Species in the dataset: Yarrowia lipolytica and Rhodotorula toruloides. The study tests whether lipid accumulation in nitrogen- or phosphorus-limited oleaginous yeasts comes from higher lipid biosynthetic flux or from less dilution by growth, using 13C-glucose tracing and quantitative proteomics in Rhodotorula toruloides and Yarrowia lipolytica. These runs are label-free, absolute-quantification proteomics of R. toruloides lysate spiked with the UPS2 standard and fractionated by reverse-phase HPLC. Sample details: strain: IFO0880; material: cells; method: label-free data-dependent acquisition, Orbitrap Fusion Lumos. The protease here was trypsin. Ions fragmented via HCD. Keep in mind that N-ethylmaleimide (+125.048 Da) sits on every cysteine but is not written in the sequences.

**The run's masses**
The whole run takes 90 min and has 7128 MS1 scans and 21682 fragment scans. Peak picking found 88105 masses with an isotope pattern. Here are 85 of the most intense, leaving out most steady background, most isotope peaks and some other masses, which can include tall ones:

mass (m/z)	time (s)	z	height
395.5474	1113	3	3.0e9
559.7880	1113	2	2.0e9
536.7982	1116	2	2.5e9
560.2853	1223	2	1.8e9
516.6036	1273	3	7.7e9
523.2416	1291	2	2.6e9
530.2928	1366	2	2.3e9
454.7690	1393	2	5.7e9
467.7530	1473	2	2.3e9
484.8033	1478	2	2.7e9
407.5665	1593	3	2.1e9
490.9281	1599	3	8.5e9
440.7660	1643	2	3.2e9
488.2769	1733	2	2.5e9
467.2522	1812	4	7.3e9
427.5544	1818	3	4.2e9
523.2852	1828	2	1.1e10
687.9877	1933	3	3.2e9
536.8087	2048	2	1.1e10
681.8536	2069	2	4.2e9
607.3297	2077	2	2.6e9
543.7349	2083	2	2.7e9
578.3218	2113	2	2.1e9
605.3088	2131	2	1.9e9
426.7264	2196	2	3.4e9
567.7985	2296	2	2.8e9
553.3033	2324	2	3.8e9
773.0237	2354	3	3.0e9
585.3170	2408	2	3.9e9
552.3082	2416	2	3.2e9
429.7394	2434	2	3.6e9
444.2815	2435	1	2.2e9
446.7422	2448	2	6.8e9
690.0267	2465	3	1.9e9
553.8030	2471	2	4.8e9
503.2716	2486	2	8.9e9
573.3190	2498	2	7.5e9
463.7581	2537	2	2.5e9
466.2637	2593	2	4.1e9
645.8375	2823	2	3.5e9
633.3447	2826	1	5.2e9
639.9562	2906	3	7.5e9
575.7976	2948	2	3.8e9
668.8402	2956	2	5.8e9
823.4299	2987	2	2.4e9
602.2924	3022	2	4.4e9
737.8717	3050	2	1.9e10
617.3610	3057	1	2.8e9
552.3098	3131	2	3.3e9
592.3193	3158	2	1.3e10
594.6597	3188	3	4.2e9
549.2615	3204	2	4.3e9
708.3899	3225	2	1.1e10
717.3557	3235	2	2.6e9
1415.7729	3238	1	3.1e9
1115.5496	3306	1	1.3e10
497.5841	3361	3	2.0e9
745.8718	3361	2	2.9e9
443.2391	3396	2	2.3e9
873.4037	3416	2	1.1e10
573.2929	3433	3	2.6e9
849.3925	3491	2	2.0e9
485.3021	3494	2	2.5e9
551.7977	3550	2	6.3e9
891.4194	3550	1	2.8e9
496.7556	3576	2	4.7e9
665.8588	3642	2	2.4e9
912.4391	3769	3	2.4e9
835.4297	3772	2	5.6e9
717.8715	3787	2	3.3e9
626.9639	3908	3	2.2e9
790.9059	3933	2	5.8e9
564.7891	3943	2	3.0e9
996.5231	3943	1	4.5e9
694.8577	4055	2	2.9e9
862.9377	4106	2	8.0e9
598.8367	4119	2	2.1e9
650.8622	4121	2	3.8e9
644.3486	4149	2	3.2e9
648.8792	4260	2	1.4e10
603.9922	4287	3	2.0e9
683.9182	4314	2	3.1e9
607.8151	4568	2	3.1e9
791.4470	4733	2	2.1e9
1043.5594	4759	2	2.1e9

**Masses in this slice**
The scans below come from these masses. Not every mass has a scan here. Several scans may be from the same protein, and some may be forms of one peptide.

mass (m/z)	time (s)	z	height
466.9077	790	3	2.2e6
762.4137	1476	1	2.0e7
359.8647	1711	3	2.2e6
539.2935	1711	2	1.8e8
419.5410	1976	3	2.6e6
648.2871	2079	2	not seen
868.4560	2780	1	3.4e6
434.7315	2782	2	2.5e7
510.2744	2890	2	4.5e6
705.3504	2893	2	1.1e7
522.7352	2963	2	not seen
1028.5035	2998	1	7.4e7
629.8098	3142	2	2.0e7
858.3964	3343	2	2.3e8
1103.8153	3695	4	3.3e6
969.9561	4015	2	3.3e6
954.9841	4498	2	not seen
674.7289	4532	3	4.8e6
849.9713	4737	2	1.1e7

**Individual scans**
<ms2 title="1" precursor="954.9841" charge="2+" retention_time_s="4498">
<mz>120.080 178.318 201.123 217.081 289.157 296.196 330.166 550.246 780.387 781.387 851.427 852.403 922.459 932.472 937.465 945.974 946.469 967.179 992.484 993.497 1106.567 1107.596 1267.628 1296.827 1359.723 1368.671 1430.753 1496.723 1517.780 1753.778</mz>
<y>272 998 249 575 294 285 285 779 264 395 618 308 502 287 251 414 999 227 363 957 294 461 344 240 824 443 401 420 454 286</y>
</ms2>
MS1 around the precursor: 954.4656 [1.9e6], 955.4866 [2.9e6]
Ranked matches: unidentified

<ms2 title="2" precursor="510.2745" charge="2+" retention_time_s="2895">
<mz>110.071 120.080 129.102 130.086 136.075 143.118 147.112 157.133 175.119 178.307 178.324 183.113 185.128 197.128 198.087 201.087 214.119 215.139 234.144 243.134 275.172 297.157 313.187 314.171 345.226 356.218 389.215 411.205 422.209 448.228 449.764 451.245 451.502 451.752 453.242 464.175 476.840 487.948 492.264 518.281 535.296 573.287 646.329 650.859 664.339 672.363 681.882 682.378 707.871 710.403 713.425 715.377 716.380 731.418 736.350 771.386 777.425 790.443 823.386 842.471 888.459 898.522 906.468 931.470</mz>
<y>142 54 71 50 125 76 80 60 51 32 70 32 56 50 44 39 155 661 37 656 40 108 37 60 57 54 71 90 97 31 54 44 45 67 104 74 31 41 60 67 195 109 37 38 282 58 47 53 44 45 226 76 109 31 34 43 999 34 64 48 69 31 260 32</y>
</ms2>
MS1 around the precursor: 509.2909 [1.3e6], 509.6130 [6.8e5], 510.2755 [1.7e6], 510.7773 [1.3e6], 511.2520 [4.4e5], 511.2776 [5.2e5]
Ranked matches:
1. LELELM(+15.99)QK [0.99]
Protein: Tropomyosin (AAT19DRAFT_8733, A0A2T0AI24)
Fragment matches: 129.10 -> y1-H2O, 130.09 -> y1-NH3, 147.11 -> y1, 215.14 -> a2, 243.13 -> b2, 275.17 -> y2, 356.22 -> b3, 389.22 -> y6 2+, 422.21 -> y3, 535.30 -> y4, 646.33 -> y5-H2O, 664.34 -> y5, 713.43 -> y6-CH4SO, 777.43 -> y6, 842.47 -> y7-CH4SO, 888.46 -> y7-H2O, 906.47 -> y7

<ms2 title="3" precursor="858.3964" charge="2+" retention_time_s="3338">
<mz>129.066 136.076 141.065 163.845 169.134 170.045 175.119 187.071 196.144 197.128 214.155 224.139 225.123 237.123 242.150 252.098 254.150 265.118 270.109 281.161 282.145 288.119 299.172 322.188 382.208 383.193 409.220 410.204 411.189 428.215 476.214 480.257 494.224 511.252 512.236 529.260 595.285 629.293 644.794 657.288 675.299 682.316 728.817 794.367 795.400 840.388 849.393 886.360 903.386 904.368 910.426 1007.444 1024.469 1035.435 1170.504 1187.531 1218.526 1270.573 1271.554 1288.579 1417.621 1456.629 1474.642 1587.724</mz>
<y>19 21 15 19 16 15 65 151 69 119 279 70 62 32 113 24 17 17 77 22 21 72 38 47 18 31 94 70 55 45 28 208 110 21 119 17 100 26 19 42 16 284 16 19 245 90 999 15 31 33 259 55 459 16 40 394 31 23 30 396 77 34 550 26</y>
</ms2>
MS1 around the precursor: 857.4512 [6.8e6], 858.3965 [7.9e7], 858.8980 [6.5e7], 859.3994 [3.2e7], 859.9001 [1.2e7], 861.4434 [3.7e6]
Ranked matches:
1. QLGETYNDLSDASFR [0.99]
Protein: F-actin-capping protein subunit alpha (AAT19DRAFT_10760, A0A2S9ZY01)
Fragment matches: 136.08 -> imm(Y), 175.12 -> y1, 187.07 -> GE internal, 214.16 -> a2, 224.14 -> b2-H2O, 225.12 -> b2-NH3, 237.12 -> TY-CO internal, 242.15 -> b2, 265.12 -> TY internal, 270.11 -> GET-H2O internal, 281.16 -> b3-H2O, 282.15 -> b3-NH3, 288.12 -> GET internal, 299.17 -> b3, 322.19 -> y2, 409.22 -> y3, 410.20 -> b4-H2O, 411.19 -> b4-NH3, 428.22 -> b4, 480.26 -> y4, 511.25 -> b5-H2O, 512.24 -> b5-NH3, 529.26 -> b5, 595.29 -> y5, 644.79 -> y11 2+, 675.30 -> b6-NH3, 682.32 -> y6, 728.82 -> y13-H2O 2+, 794.37 -> y14 2+, 795.40 -> y7, 849.39 -> parent-H2O 2+, 903.39 -> b8-H2O, 904.37 -> b8-NH3, 910.43 -> y8, 1007.44 -> y9-NH3, 1024.47 -> y9, 1170.50 -> y10-NH3, 1187.53 -> y10, 1218.53 -> b11-H2O, 1270.57 -> y11-H2O, 1271.55 -> y11-NH3, 1288.58 -> y11, 1417.62 -> y12, 1456.63 -> y13-H2O, 1474.64 -> y13, 1587.72 -> y14

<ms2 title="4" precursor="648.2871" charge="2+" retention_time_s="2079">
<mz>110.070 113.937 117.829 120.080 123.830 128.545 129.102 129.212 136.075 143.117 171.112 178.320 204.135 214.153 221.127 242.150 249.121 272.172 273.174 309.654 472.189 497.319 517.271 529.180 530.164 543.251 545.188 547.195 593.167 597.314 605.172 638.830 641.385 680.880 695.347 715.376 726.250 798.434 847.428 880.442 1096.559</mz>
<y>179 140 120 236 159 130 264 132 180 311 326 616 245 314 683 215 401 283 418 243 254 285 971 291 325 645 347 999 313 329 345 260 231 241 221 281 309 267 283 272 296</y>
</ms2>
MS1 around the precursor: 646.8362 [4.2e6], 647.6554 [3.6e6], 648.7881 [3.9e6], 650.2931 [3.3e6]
Ranked matches: no confident match

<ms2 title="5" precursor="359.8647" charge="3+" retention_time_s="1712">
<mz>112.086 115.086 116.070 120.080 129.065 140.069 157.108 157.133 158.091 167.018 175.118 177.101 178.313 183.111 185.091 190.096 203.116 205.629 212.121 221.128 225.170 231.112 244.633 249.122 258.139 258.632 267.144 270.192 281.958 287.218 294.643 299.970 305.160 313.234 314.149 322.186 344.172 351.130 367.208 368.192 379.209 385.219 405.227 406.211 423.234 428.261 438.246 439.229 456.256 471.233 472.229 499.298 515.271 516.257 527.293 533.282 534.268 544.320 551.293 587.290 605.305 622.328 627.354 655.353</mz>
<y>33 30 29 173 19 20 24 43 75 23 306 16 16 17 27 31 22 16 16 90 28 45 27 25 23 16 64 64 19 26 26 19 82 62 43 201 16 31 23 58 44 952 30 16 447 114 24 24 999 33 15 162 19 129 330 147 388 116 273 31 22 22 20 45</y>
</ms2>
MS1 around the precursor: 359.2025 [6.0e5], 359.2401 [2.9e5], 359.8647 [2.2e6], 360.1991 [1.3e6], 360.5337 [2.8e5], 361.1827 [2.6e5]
Ranked matches:
1. RLDAAQTFR [0.99]
Protein: Altered inheritance of mitochondria protein 41 (FGENESH: predicted gene_6.434, A0A0K3CK96)
Fragment matches: 112.09 -> imm(R-NH3), 120.08 -> imm(F), 157.11 -> y1-H2O, 158.09 -> y1-NH3, 175.12 -> y1, 203.12 -> y3-H2O 2+, 212.12 -> y3 2+, 221.13 -> TF-CO internal, 231.11 -> TF-H2O internal, 249.12 -> TF internal, 267.14 -> y4-H2O 2+, 270.19 -> b2, 305.16 -> y2-NH3, 322.19 -> y2, 367.21 -> b3-H2O, 368.19 -> b3-NH3, 385.22 -> b3, 405.23 -> y3-H2O, 406.21 -> y3-NH3, 423.23 -> y3, 428.26 -> a4, 438.25 -> b4-H2O, 439.23 -> b4-NH3, 456.26 -> b4, 499.30 -> a5, 527.29 -> b5, 533.28 -> y4-H2O, 534.27 -> y4-NH3, 551.29 -> y4, 605.31 -> y5-NH3, 622.33 -> y5, 627.35 -> a6, 655.35 -> b6

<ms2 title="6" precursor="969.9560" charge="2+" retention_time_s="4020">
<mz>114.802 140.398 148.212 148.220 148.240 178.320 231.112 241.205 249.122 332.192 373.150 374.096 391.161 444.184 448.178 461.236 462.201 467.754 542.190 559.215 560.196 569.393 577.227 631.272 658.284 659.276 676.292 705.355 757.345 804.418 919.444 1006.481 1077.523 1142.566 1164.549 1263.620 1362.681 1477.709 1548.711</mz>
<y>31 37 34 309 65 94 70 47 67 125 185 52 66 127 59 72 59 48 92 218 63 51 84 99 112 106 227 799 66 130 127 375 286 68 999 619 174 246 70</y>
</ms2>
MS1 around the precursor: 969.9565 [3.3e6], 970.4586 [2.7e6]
Ranked matches:
1. EFNADVVSASDVPFEGGAK [0.99]
Protein: NADH:flavin oxidoreductase/NADH oxidase N-terminal domain-containing protein (FGENESH: predicted gene_3.537, A0A0K3CCE2)
Fragment matches: 249.12 -> a2, 332.19 -> y4, 373.15 -> b3-H2O, 391.16 -> b3, 444.18 -> b4-H2O, 448.18 -> FNAD internal, 461.24 -> y5, 462.20 -> b4, 559.22 -> b5-H2O, 560.20 -> b5-NH3, 577.23 -> b5, 658.28 -> b6-H2O, 659.28 -> b6-NH3, 676.29 -> b6, 705.36 -> y7, 757.35 -> b7-H2O, 804.42 -> y8, 919.44 -> y9, 1006.48 -> y10, 1077.52 -> y11, 1164.55 -> y12, 1263.62 -> y13, 1362.68 -> y14, 1477.71 -> y15

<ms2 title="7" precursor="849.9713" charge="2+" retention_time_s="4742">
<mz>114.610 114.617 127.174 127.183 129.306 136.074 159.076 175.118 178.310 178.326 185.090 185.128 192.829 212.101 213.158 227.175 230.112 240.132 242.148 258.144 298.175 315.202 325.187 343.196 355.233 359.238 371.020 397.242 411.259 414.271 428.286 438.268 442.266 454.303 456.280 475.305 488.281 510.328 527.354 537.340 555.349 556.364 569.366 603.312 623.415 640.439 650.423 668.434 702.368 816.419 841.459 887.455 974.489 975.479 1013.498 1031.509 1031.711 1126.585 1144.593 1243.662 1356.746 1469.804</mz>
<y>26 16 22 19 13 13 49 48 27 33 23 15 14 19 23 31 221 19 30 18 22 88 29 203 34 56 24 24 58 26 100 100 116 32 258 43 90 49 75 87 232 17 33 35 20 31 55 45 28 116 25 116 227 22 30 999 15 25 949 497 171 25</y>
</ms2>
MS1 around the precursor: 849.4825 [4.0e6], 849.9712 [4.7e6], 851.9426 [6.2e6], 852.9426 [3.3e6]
Ranked matches:
1. TGALLVLGSANVDEALR [0.99]
Protein: Glutamine-dependent NAD(+) synthetase (AAT19DRAFT_9283, A0A2T0AJL8)
Fragment matches: 159.08 -> b2, 175.12 -> y1, 185.13 -> AL internal, 212.10 -> b3-H2O, 213.16 -> LV internal, 227.18 -> LL internal, 230.11 -> b3, 240.13 -> LGS-H2O internal, 242.15 -> GAL internal, 258.14 -> LGS internal, 315.20 -> a4, 325.19 -> b4-H2O, 343.20 -> b4, 355.23 -> GALL internal, 359.24 -> y3, 428.29 -> a5, 438.27 -> b5-H2O, 456.28 -> b5, 488.28 -> y4, 527.35 -> a6, 537.34 -> b6-H2O, 555.35 -> b6, 603.31 -> y5, 640.44 -> a7, 650.42 -> b7-H2O, 668.43 -> b7, 816.42 -> y7, 841.46 -> parent-NH3 2+, 887.46 -> y8, 974.49 -> y9, 1013.50 -> y10-H2O, 1031.51 -> y10, 1126.59 -> y11-H2O, 1144.59 -> y11, 1243.66 -> y12, 1356.75 -> y13

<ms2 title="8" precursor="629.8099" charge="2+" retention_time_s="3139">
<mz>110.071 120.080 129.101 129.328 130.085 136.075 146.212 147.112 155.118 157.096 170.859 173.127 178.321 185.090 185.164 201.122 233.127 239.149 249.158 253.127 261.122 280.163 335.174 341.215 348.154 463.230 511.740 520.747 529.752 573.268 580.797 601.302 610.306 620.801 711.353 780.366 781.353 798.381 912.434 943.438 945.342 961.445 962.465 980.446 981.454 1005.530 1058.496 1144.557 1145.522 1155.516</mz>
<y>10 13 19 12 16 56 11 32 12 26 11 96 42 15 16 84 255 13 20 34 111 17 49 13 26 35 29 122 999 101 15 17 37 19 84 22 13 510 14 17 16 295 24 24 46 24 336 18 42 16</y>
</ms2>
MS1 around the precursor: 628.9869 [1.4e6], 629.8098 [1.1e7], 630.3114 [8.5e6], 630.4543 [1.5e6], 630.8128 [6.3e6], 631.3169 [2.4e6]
Ranked matches:
1. LSPYSTFQGMK [0.99]
Protein: NADH:flavin oxidoreductase/NADH oxidase N-terminal domain-containing protein (FGENESH: predicted gene_3.537, A0A0K3CCE2)
Fragment matches: 120.08 -> imm(F), 129.10 -> y1-H2O, 130.09 -> y1-NH3, 136.08 -> imm(Y), 147.11 -> y1, 173.13 -> a2, 201.12 -> b2, 261.12 -> y2-NH3, 280.16 -> b3-H2O, 335.17 -> y3, 348.15 -> SPY internal, 463.23 -> y4, 520.75 -> y9-H2O 2+, 529.75 -> y9 2+, 573.27 -> y10 2+, 610.31 -> y5, 620.80 -> parent-H2O 2+, 711.35 -> y6, 780.37 -> y7-H2O, 781.35 -> y7-NH3, 798.38 -> y7, 943.44 -> y8-H2O, 961.45 -> y8, 981.45 -> b9, 1058.50 -> y9, 1145.52 -> y10

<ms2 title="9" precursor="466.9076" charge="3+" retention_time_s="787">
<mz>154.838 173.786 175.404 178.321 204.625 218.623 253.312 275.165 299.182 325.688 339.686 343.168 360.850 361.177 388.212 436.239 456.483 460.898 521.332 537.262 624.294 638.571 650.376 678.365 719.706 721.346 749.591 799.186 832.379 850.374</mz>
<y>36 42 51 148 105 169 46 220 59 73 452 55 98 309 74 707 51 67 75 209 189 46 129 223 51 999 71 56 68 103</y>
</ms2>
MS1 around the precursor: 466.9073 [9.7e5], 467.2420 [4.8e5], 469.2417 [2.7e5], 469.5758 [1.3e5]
Ranked matches:
1. RAAHLEPSTSSSR [0.99]
Protein: BY PROTMAP: gi|472586618|gb|EMS24137.1| histidine triad nucleotide binding protein [Rhodosporidium toruloides NP11] gi|647398027|emb|CDR41591.1| RHTO0S06e03290g1_1 [Rhodosporidium toruloides] (FGENESH: predicted gene_3.313, A0A0K3CFM1)
Fragment matches: 218.62 -> b4 2+, 275.17 -> b5 2+, 299.18 -> b3, 339.69 -> b6 2+, 361.18 -> y7 2+, 388.21 -> b7 2+, 436.24 -> b4, 460.90 -> parent-H2O 3+, 537.26 -> y5, 624.29 -> y6, 678.37 -> b6, 721.35 -> y7, 832.38 -> y8-H2O

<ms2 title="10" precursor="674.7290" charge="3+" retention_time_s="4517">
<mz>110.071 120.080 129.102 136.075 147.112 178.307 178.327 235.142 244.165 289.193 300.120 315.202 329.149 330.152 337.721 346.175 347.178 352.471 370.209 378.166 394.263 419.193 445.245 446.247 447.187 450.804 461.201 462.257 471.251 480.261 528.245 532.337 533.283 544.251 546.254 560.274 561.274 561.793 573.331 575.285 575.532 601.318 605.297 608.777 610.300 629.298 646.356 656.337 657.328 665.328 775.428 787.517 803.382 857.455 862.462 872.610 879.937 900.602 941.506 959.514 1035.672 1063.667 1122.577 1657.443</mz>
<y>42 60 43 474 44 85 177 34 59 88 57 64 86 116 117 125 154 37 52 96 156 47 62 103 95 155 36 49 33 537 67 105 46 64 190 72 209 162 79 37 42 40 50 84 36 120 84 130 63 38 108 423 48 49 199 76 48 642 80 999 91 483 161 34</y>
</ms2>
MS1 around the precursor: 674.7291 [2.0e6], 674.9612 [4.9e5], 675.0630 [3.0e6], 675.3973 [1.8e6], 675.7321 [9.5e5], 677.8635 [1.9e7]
Ranked matches:
1. IRLPPPLLYPSTTSTPLR [0.90]
Protein: Quinonprotein alcohol dehydrogenase-like superfamily (FGENESH: predicted gene_2.219, A0A0K3C681)
Fragment matches: 136.08 -> imm(Y), 235.14 -> y4-NH3 2+, 289.19 -> b5 2+, 337.72 -> b6 2+, 394.26 -> b7 2+, 450.80 -> b8 2+, 471.25 -> y9-H2O 2+, 480.26 -> y9 2+, 532.34 -> b9 2+, 561.79 -> y10 2+, 573.33 -> y5, 775.43 -> y7, 787.52 -> b7, 862.46 -> y8, 872.61 -> a8, 900.60 -> b8, 941.51 -> y9-H2O, 959.51 -> y9, 1035.67 -> a9, 1063.67 -> b9, 1122.58 -> y10

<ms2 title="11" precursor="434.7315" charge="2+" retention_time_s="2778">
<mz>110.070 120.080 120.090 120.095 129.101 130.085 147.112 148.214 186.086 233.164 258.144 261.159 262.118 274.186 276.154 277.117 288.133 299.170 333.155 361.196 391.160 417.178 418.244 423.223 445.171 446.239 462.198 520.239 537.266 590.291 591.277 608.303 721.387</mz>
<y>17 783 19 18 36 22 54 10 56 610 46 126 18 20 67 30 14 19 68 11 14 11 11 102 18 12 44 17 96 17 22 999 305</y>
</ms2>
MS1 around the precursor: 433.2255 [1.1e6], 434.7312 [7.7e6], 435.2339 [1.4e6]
Ranked matches:
1. FLANFEK [0.99]
Protein: Glutathione S-transferase, C-terminal-like protein (FGENESH: predicted gene_7.307, A0A0K3CLG9)
Fragment matches: 120.08 -> imm(F), 129.10 -> y1-H2O, 130.09 -> y1-NH3, 147.11 -> y1, 186.09 -> AN internal, 233.16 -> a2, 258.14 -> y2-H2O, 261.16 -> b2, 262.12 -> NF internal, 276.15 -> y2, 277.12 -> FE internal, 299.17 -> LAN internal, 333.16 -> ANF internal, 361.20 -> y6 2+, 391.16 -> NFE internal, 418.24 -> a4, 423.22 -> y3, 446.24 -> b4, 462.20 -> ANFE internal, 520.24 -> y4-NH3, 537.27 -> y4, 590.29 -> y5-H2O, 591.28 -> y5-NH3, 608.30 -> y5, 721.39 -> y6

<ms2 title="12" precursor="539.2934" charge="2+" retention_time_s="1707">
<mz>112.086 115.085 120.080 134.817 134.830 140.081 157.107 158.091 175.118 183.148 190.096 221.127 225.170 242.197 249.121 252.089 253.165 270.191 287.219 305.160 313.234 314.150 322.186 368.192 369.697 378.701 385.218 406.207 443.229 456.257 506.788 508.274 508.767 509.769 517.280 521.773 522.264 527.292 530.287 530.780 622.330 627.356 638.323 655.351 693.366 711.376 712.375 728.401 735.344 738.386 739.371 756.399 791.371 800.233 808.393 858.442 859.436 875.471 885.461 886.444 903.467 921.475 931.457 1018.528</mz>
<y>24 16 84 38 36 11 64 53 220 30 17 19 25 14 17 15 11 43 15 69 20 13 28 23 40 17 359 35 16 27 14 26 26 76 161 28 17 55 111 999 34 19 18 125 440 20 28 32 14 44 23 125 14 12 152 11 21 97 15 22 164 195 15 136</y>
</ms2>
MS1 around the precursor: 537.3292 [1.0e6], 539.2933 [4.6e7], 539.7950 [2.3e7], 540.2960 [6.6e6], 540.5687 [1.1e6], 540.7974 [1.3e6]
The same neutral mass as scan 5, at another charge and at about the same time. Recurring here: scan 5's b2, b3, b4, b5, b6, y1, y2 and y5.
Ranked matches:
1. RLDAAQTFR [0.99]
Protein: Altered inheritance of mitochondria protein 41 (FGENESH: predicted gene_6.434, A0A0K3CK96)
Fragment matches: 112.09 -> imm(R-NH3), 120.08 -> imm(F), 157.11 -> y1-H2O, 158.09 -> y1-NH3, 175.12 -> y1, 221.13 -> TF-CO internal, 242.20 -> a2, 249.12 -> TF internal, 253.17 -> b2-NH3, 270.19 -> b2, 305.16 -> y2-NH3, 322.19 -> y2, 368.19 -> b3-NH3, 369.70 -> b7-H2O 2+, 378.70 -> b7 2+, 385.22 -> b3, 406.21 -> y3-NH3, 443.23 -> b8-H2O 2+, 456.26 -> b4, 527.29 -> b5, 530.29 -> parent-H2O 2+, 530.78 -> parent-NH3 2+, 622.33 -> y5, 627.36 -> a6, 638.32 -> b6-NH3, 655.35 -> b6, 693.37 -> y6, 728.40 -> a7, 738.39 -> b7-H2O, 739.37 -> b7-NH3, 756.40 -> b7, 791.37 -> y7-NH3, 808.39 -> y7, 875.47 -> a8, 885.46 -> b8-H2O, 886.44 -> b8-NH3, 903.47 -> b8, 921.48 -> y8

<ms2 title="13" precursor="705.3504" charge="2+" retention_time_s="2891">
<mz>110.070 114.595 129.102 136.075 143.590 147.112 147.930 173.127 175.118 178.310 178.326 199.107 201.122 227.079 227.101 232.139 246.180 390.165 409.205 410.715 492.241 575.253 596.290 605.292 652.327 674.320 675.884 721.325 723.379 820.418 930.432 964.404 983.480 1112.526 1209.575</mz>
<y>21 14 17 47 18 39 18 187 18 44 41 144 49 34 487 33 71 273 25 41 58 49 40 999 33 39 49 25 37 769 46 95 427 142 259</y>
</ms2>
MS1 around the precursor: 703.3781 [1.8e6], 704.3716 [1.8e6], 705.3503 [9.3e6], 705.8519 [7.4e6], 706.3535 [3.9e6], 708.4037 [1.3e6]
Ranked matches:
1. SLPEYPAYQDVK [0.99]
Protein: BY PROTMAP: gi|472583055|gb|EMS20717.1| GTPase activating protein [Rhodosporidium toruloides NP11] gi|647396609|emb|CDR39048.1| RHTO0S04e00122g1_1 [Rhodosporidium toruloides] (FGENESH: predicted gene_9.350, A0A0K3CJN3)
Fragment matches: 129.10 -> y1-H2O, 136.08 -> imm(Y), 147.11 -> y1, 173.13 -> a2, 199.11 -> PE-CO internal, 201.12 -> b2, 227.10 -> PE internal, 246.18 -> y2, 390.17 -> PEY internal, 409.21 -> b4-H2O, 410.72 -> y7 2+, 492.24 -> y8 2+, 596.29 -> y10-H2O 2+, 605.29 -> y10 2+, 652.33 -> y5, 820.42 -> y7, 983.48 -> y8, 1112.53 -> y9, 1209.58 -> y10

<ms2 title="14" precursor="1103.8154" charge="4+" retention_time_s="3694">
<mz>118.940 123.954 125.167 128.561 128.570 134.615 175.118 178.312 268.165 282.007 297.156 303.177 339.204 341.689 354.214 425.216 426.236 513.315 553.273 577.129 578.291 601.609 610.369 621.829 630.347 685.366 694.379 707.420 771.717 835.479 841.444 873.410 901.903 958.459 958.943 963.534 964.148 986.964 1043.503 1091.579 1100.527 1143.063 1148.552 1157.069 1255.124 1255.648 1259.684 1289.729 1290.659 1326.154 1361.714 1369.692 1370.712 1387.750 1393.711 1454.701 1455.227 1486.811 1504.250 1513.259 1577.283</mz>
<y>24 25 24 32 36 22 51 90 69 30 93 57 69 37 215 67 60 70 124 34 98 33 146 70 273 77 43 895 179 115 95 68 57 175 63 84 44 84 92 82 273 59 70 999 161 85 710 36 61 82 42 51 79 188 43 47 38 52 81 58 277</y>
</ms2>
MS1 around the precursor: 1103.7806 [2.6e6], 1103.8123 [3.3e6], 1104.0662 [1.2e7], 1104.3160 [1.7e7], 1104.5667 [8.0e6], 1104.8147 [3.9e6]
Ranked matches: no peptide assigned

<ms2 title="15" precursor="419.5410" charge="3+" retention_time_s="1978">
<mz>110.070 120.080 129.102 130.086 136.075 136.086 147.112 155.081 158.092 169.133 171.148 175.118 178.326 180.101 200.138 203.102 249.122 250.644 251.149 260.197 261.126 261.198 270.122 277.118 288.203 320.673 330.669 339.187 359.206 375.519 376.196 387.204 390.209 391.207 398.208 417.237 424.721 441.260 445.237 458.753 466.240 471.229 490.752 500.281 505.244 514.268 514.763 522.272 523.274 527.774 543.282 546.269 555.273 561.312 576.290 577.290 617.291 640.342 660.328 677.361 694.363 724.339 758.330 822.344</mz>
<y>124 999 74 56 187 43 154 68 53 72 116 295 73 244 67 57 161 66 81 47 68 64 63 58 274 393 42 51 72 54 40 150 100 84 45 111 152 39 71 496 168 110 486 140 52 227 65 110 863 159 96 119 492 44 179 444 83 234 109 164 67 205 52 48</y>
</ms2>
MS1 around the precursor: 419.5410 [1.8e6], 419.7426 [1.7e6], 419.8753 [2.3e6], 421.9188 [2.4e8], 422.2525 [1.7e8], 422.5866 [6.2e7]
Ranked matches:
1. FEM(+15.99)RPYEIR [0.99]
Protein: U3 small nucleolar ribonucleoprotein protein IMP4 (Rt10032_c05g2212, A0A511KDZ9)
Fragment matches: 120.08 -> imm(F), 136.08 -> imm(Y), 158.09 -> y1-NH3, 175.12 -> y1, 249.12 -> a2, 277.12 -> b2, 288.20 -> y2, 330.67 -> y5-NH3 2+, 339.19 -> y5 2+, 398.21 -> parent-CH4SO 3+, 417.24 -> y6 2+, 458.75 -> y7-CH4SO 2+, 490.75 -> y7 2+, 523.27 -> y8-CH4SO 2+, 546.27 -> y8-H2O 2+, 555.27 -> y8 2+, 660.33 -> y5-NH3, 677.36 -> y5

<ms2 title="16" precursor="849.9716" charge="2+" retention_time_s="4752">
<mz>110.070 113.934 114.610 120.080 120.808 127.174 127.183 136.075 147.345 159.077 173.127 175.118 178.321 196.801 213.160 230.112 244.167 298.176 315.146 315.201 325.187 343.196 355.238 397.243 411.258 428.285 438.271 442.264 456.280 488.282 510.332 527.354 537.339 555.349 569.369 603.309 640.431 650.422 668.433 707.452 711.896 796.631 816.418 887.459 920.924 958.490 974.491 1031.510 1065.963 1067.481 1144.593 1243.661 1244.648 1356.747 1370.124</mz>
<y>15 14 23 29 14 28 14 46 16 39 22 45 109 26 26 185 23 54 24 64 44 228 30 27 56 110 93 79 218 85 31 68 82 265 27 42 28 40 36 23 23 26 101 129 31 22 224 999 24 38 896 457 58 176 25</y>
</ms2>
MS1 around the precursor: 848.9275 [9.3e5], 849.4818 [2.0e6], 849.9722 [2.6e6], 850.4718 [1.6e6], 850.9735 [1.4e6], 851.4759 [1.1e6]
Same precursor as scan 7 and at about the same time. Shared peaks include that scan's y5, y7, y8, y9, y10, y11, y12 and y13.
Ranked matches:
1. TGALLVLGSANVDEALR [0.99]
Protein: Glutamine-dependent NAD(+) synthetase (AAT19DRAFT_9283, A0A2T0AJL8)
Fragment matches: 159.08 -> b2, 175.12 -> y1, 213.16 -> LV internal, 230.11 -> b3, 315.20 -> a4, 325.19 -> b4-H2O, 343.20 -> b4, 428.29 -> a5, 438.27 -> b5-H2O, 456.28 -> b5, 488.28 -> y4, 527.35 -> a6, 537.34 -> b6-H2O, 555.35 -> b6, 603.31 -> y5, 650.42 -> b7-H2O, 668.43 -> b7, 816.42 -> y7, 887.46 -> y8, 974.49 -> y9, 1031.51 -> y10, 1144.59 -> y11, 1243.66 -> y12, 1356.75 -> y13

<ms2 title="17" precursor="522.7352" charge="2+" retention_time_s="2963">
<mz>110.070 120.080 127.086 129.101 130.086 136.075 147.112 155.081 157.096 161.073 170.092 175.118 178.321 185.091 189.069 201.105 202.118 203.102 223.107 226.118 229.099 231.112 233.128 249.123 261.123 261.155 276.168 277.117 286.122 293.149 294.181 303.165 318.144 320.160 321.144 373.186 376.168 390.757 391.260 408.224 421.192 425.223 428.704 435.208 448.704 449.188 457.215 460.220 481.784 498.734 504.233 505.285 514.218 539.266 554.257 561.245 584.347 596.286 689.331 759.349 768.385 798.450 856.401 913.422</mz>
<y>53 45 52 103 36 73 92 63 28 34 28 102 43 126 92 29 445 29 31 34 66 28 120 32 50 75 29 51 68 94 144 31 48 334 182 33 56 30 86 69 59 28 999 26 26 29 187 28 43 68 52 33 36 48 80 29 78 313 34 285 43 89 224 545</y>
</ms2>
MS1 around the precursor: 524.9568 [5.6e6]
Ranked matches:
1. MGPYGMFNK [0.99]
Protein: Glutamine-dependent NAD(+) synthetase (AAT19DRAFT_9283, A0A2T0AJL8)
Fragment matches: 120.08 -> imm(F), 127.09 -> GP-CO internal, 129.10 -> y1-H2O, 130.09 -> y1-NH3, 136.08 -> imm(Y), 147.11 -> y1, 155.08 -> GP internal, 161.07 -> a2, 189.07 -> b2, 233.13 -> PY-CO internal, 261.12 -> PY internal, 261.16 -> y2, 286.12 -> b3, 318.14 -> GPY internal, 408.22 -> y3, 421.19 -> a4, 428.70 -> y7 2+, 448.70 -> y8-NH3 2+, 449.19 -> b4, 457.22 -> y8 2+, 514.22 -> parent-NH3 2+, 539.27 -> y4, 596.29 -> y5, 759.35 -> y6, 856.40 -> y7, 913.42 -> y8

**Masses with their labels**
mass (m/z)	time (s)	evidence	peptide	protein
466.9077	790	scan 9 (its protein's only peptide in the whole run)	RAAHLEPSTSSSR	BY PROTMAP: gi|472586618|gb|EMS24137.1| histidine triad nucleotide binding protein [Rhodosporidium toruloides NP11] gi|647398027|emb|CDR41591.1| RHTO0S06e03290g1_1 [Rhodosporidium toruloides] (A0A0K3CFM1) (rests on one peptide)
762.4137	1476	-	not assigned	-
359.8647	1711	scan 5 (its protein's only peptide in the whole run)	RLDAAQTFR	Altered inheritance of mitochondria protein 41 (A0A0K3CK96) (rests on one peptide)
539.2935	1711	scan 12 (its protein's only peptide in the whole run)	RLDAAQTFR	Altered inheritance of mitochondria protein 41 (A0A0K3CK96) (rests on one peptide)
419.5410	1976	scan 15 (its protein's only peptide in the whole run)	FEM(+15.99)RPYEIR	U3 small nucleolar ribonucleoprotein protein IMP4 (A0A511KDZ9) (rests on one peptide)
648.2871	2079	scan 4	not assigned	-
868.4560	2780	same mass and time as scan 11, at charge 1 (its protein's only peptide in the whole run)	FLANFEK	Glutathione S-transferase, C-terminal-like protein (A0A0K3CLG9) (rests on one peptide)
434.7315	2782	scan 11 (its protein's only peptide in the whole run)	FLANFEK	Glutathione S-transferase, C-terminal-like protein (A0A0K3CLG9) (rests on one peptide)
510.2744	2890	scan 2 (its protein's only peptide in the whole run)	LELELM(+15.99)QK	Tropomyosin (A0A2T0AI24) (rests on one peptide)
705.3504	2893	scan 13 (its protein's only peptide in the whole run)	SLPEYPAYQDVK	BY PROTMAP: gi|472583055|gb|EMS20717.1| GTPase activating protein [Rhodosporidium toruloides NP11] gi|647396609|emb|CDR39048.1| RHTO0S04e00122g1_1 [Rhodosporidium toruloides] (A0A0K3CJN3) (rests on one peptide)
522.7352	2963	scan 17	MGPYGMFNK	Glutamine-dependent NAD(+) synthetase (A0A2T0AJL8)
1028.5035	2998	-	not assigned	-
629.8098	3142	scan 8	LSPYSTFQGMK	NADH:flavin oxidoreductase/NADH oxidase N-terminal domain-containing protein (A0A0K3CCE2)
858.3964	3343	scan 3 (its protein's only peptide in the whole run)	QLGETYNDLSDASFR	F-actin-capping protein subunit alpha (A0A2S9ZY01) (rests on one peptide)
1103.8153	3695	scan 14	not assigned	-
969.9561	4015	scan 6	EFNADVVSASDVPFEGGAK	NADH:flavin oxidoreductase/NADH oxidase N-terminal domain-containing protein (A0A0K3CCE2)
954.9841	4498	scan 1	not assigned	-
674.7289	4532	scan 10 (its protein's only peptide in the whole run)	IRLPPPLLYPSTTSTPLR	Quinonprotein alcohol dehydrogenase-like superfamily (A0A0K3C681) (rests on one peptide)
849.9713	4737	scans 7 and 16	TGALLVLGSANVDEALR	Glutamine-dependent NAD(+) synthetase (A0A2T0AJL8)

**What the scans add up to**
- Scans 6 and 8: 2 peptides of NADH:flavin oxidoreductase/NADH oxidase N-terminal domain-containing protein (FGENESH: predicted gene_3.537, A0A0K3CCE2). These scans cover residues 122-140 and 228-238 of its 376 residues.
- Scans 7, 16 and 17: 2 peptides of Glutamine-dependent NAD(+) synthetase (AAT19DRAFT_9283, A0A2T0AJL8). These scans cover residues 520-536 and 622-630 of its 724 residues.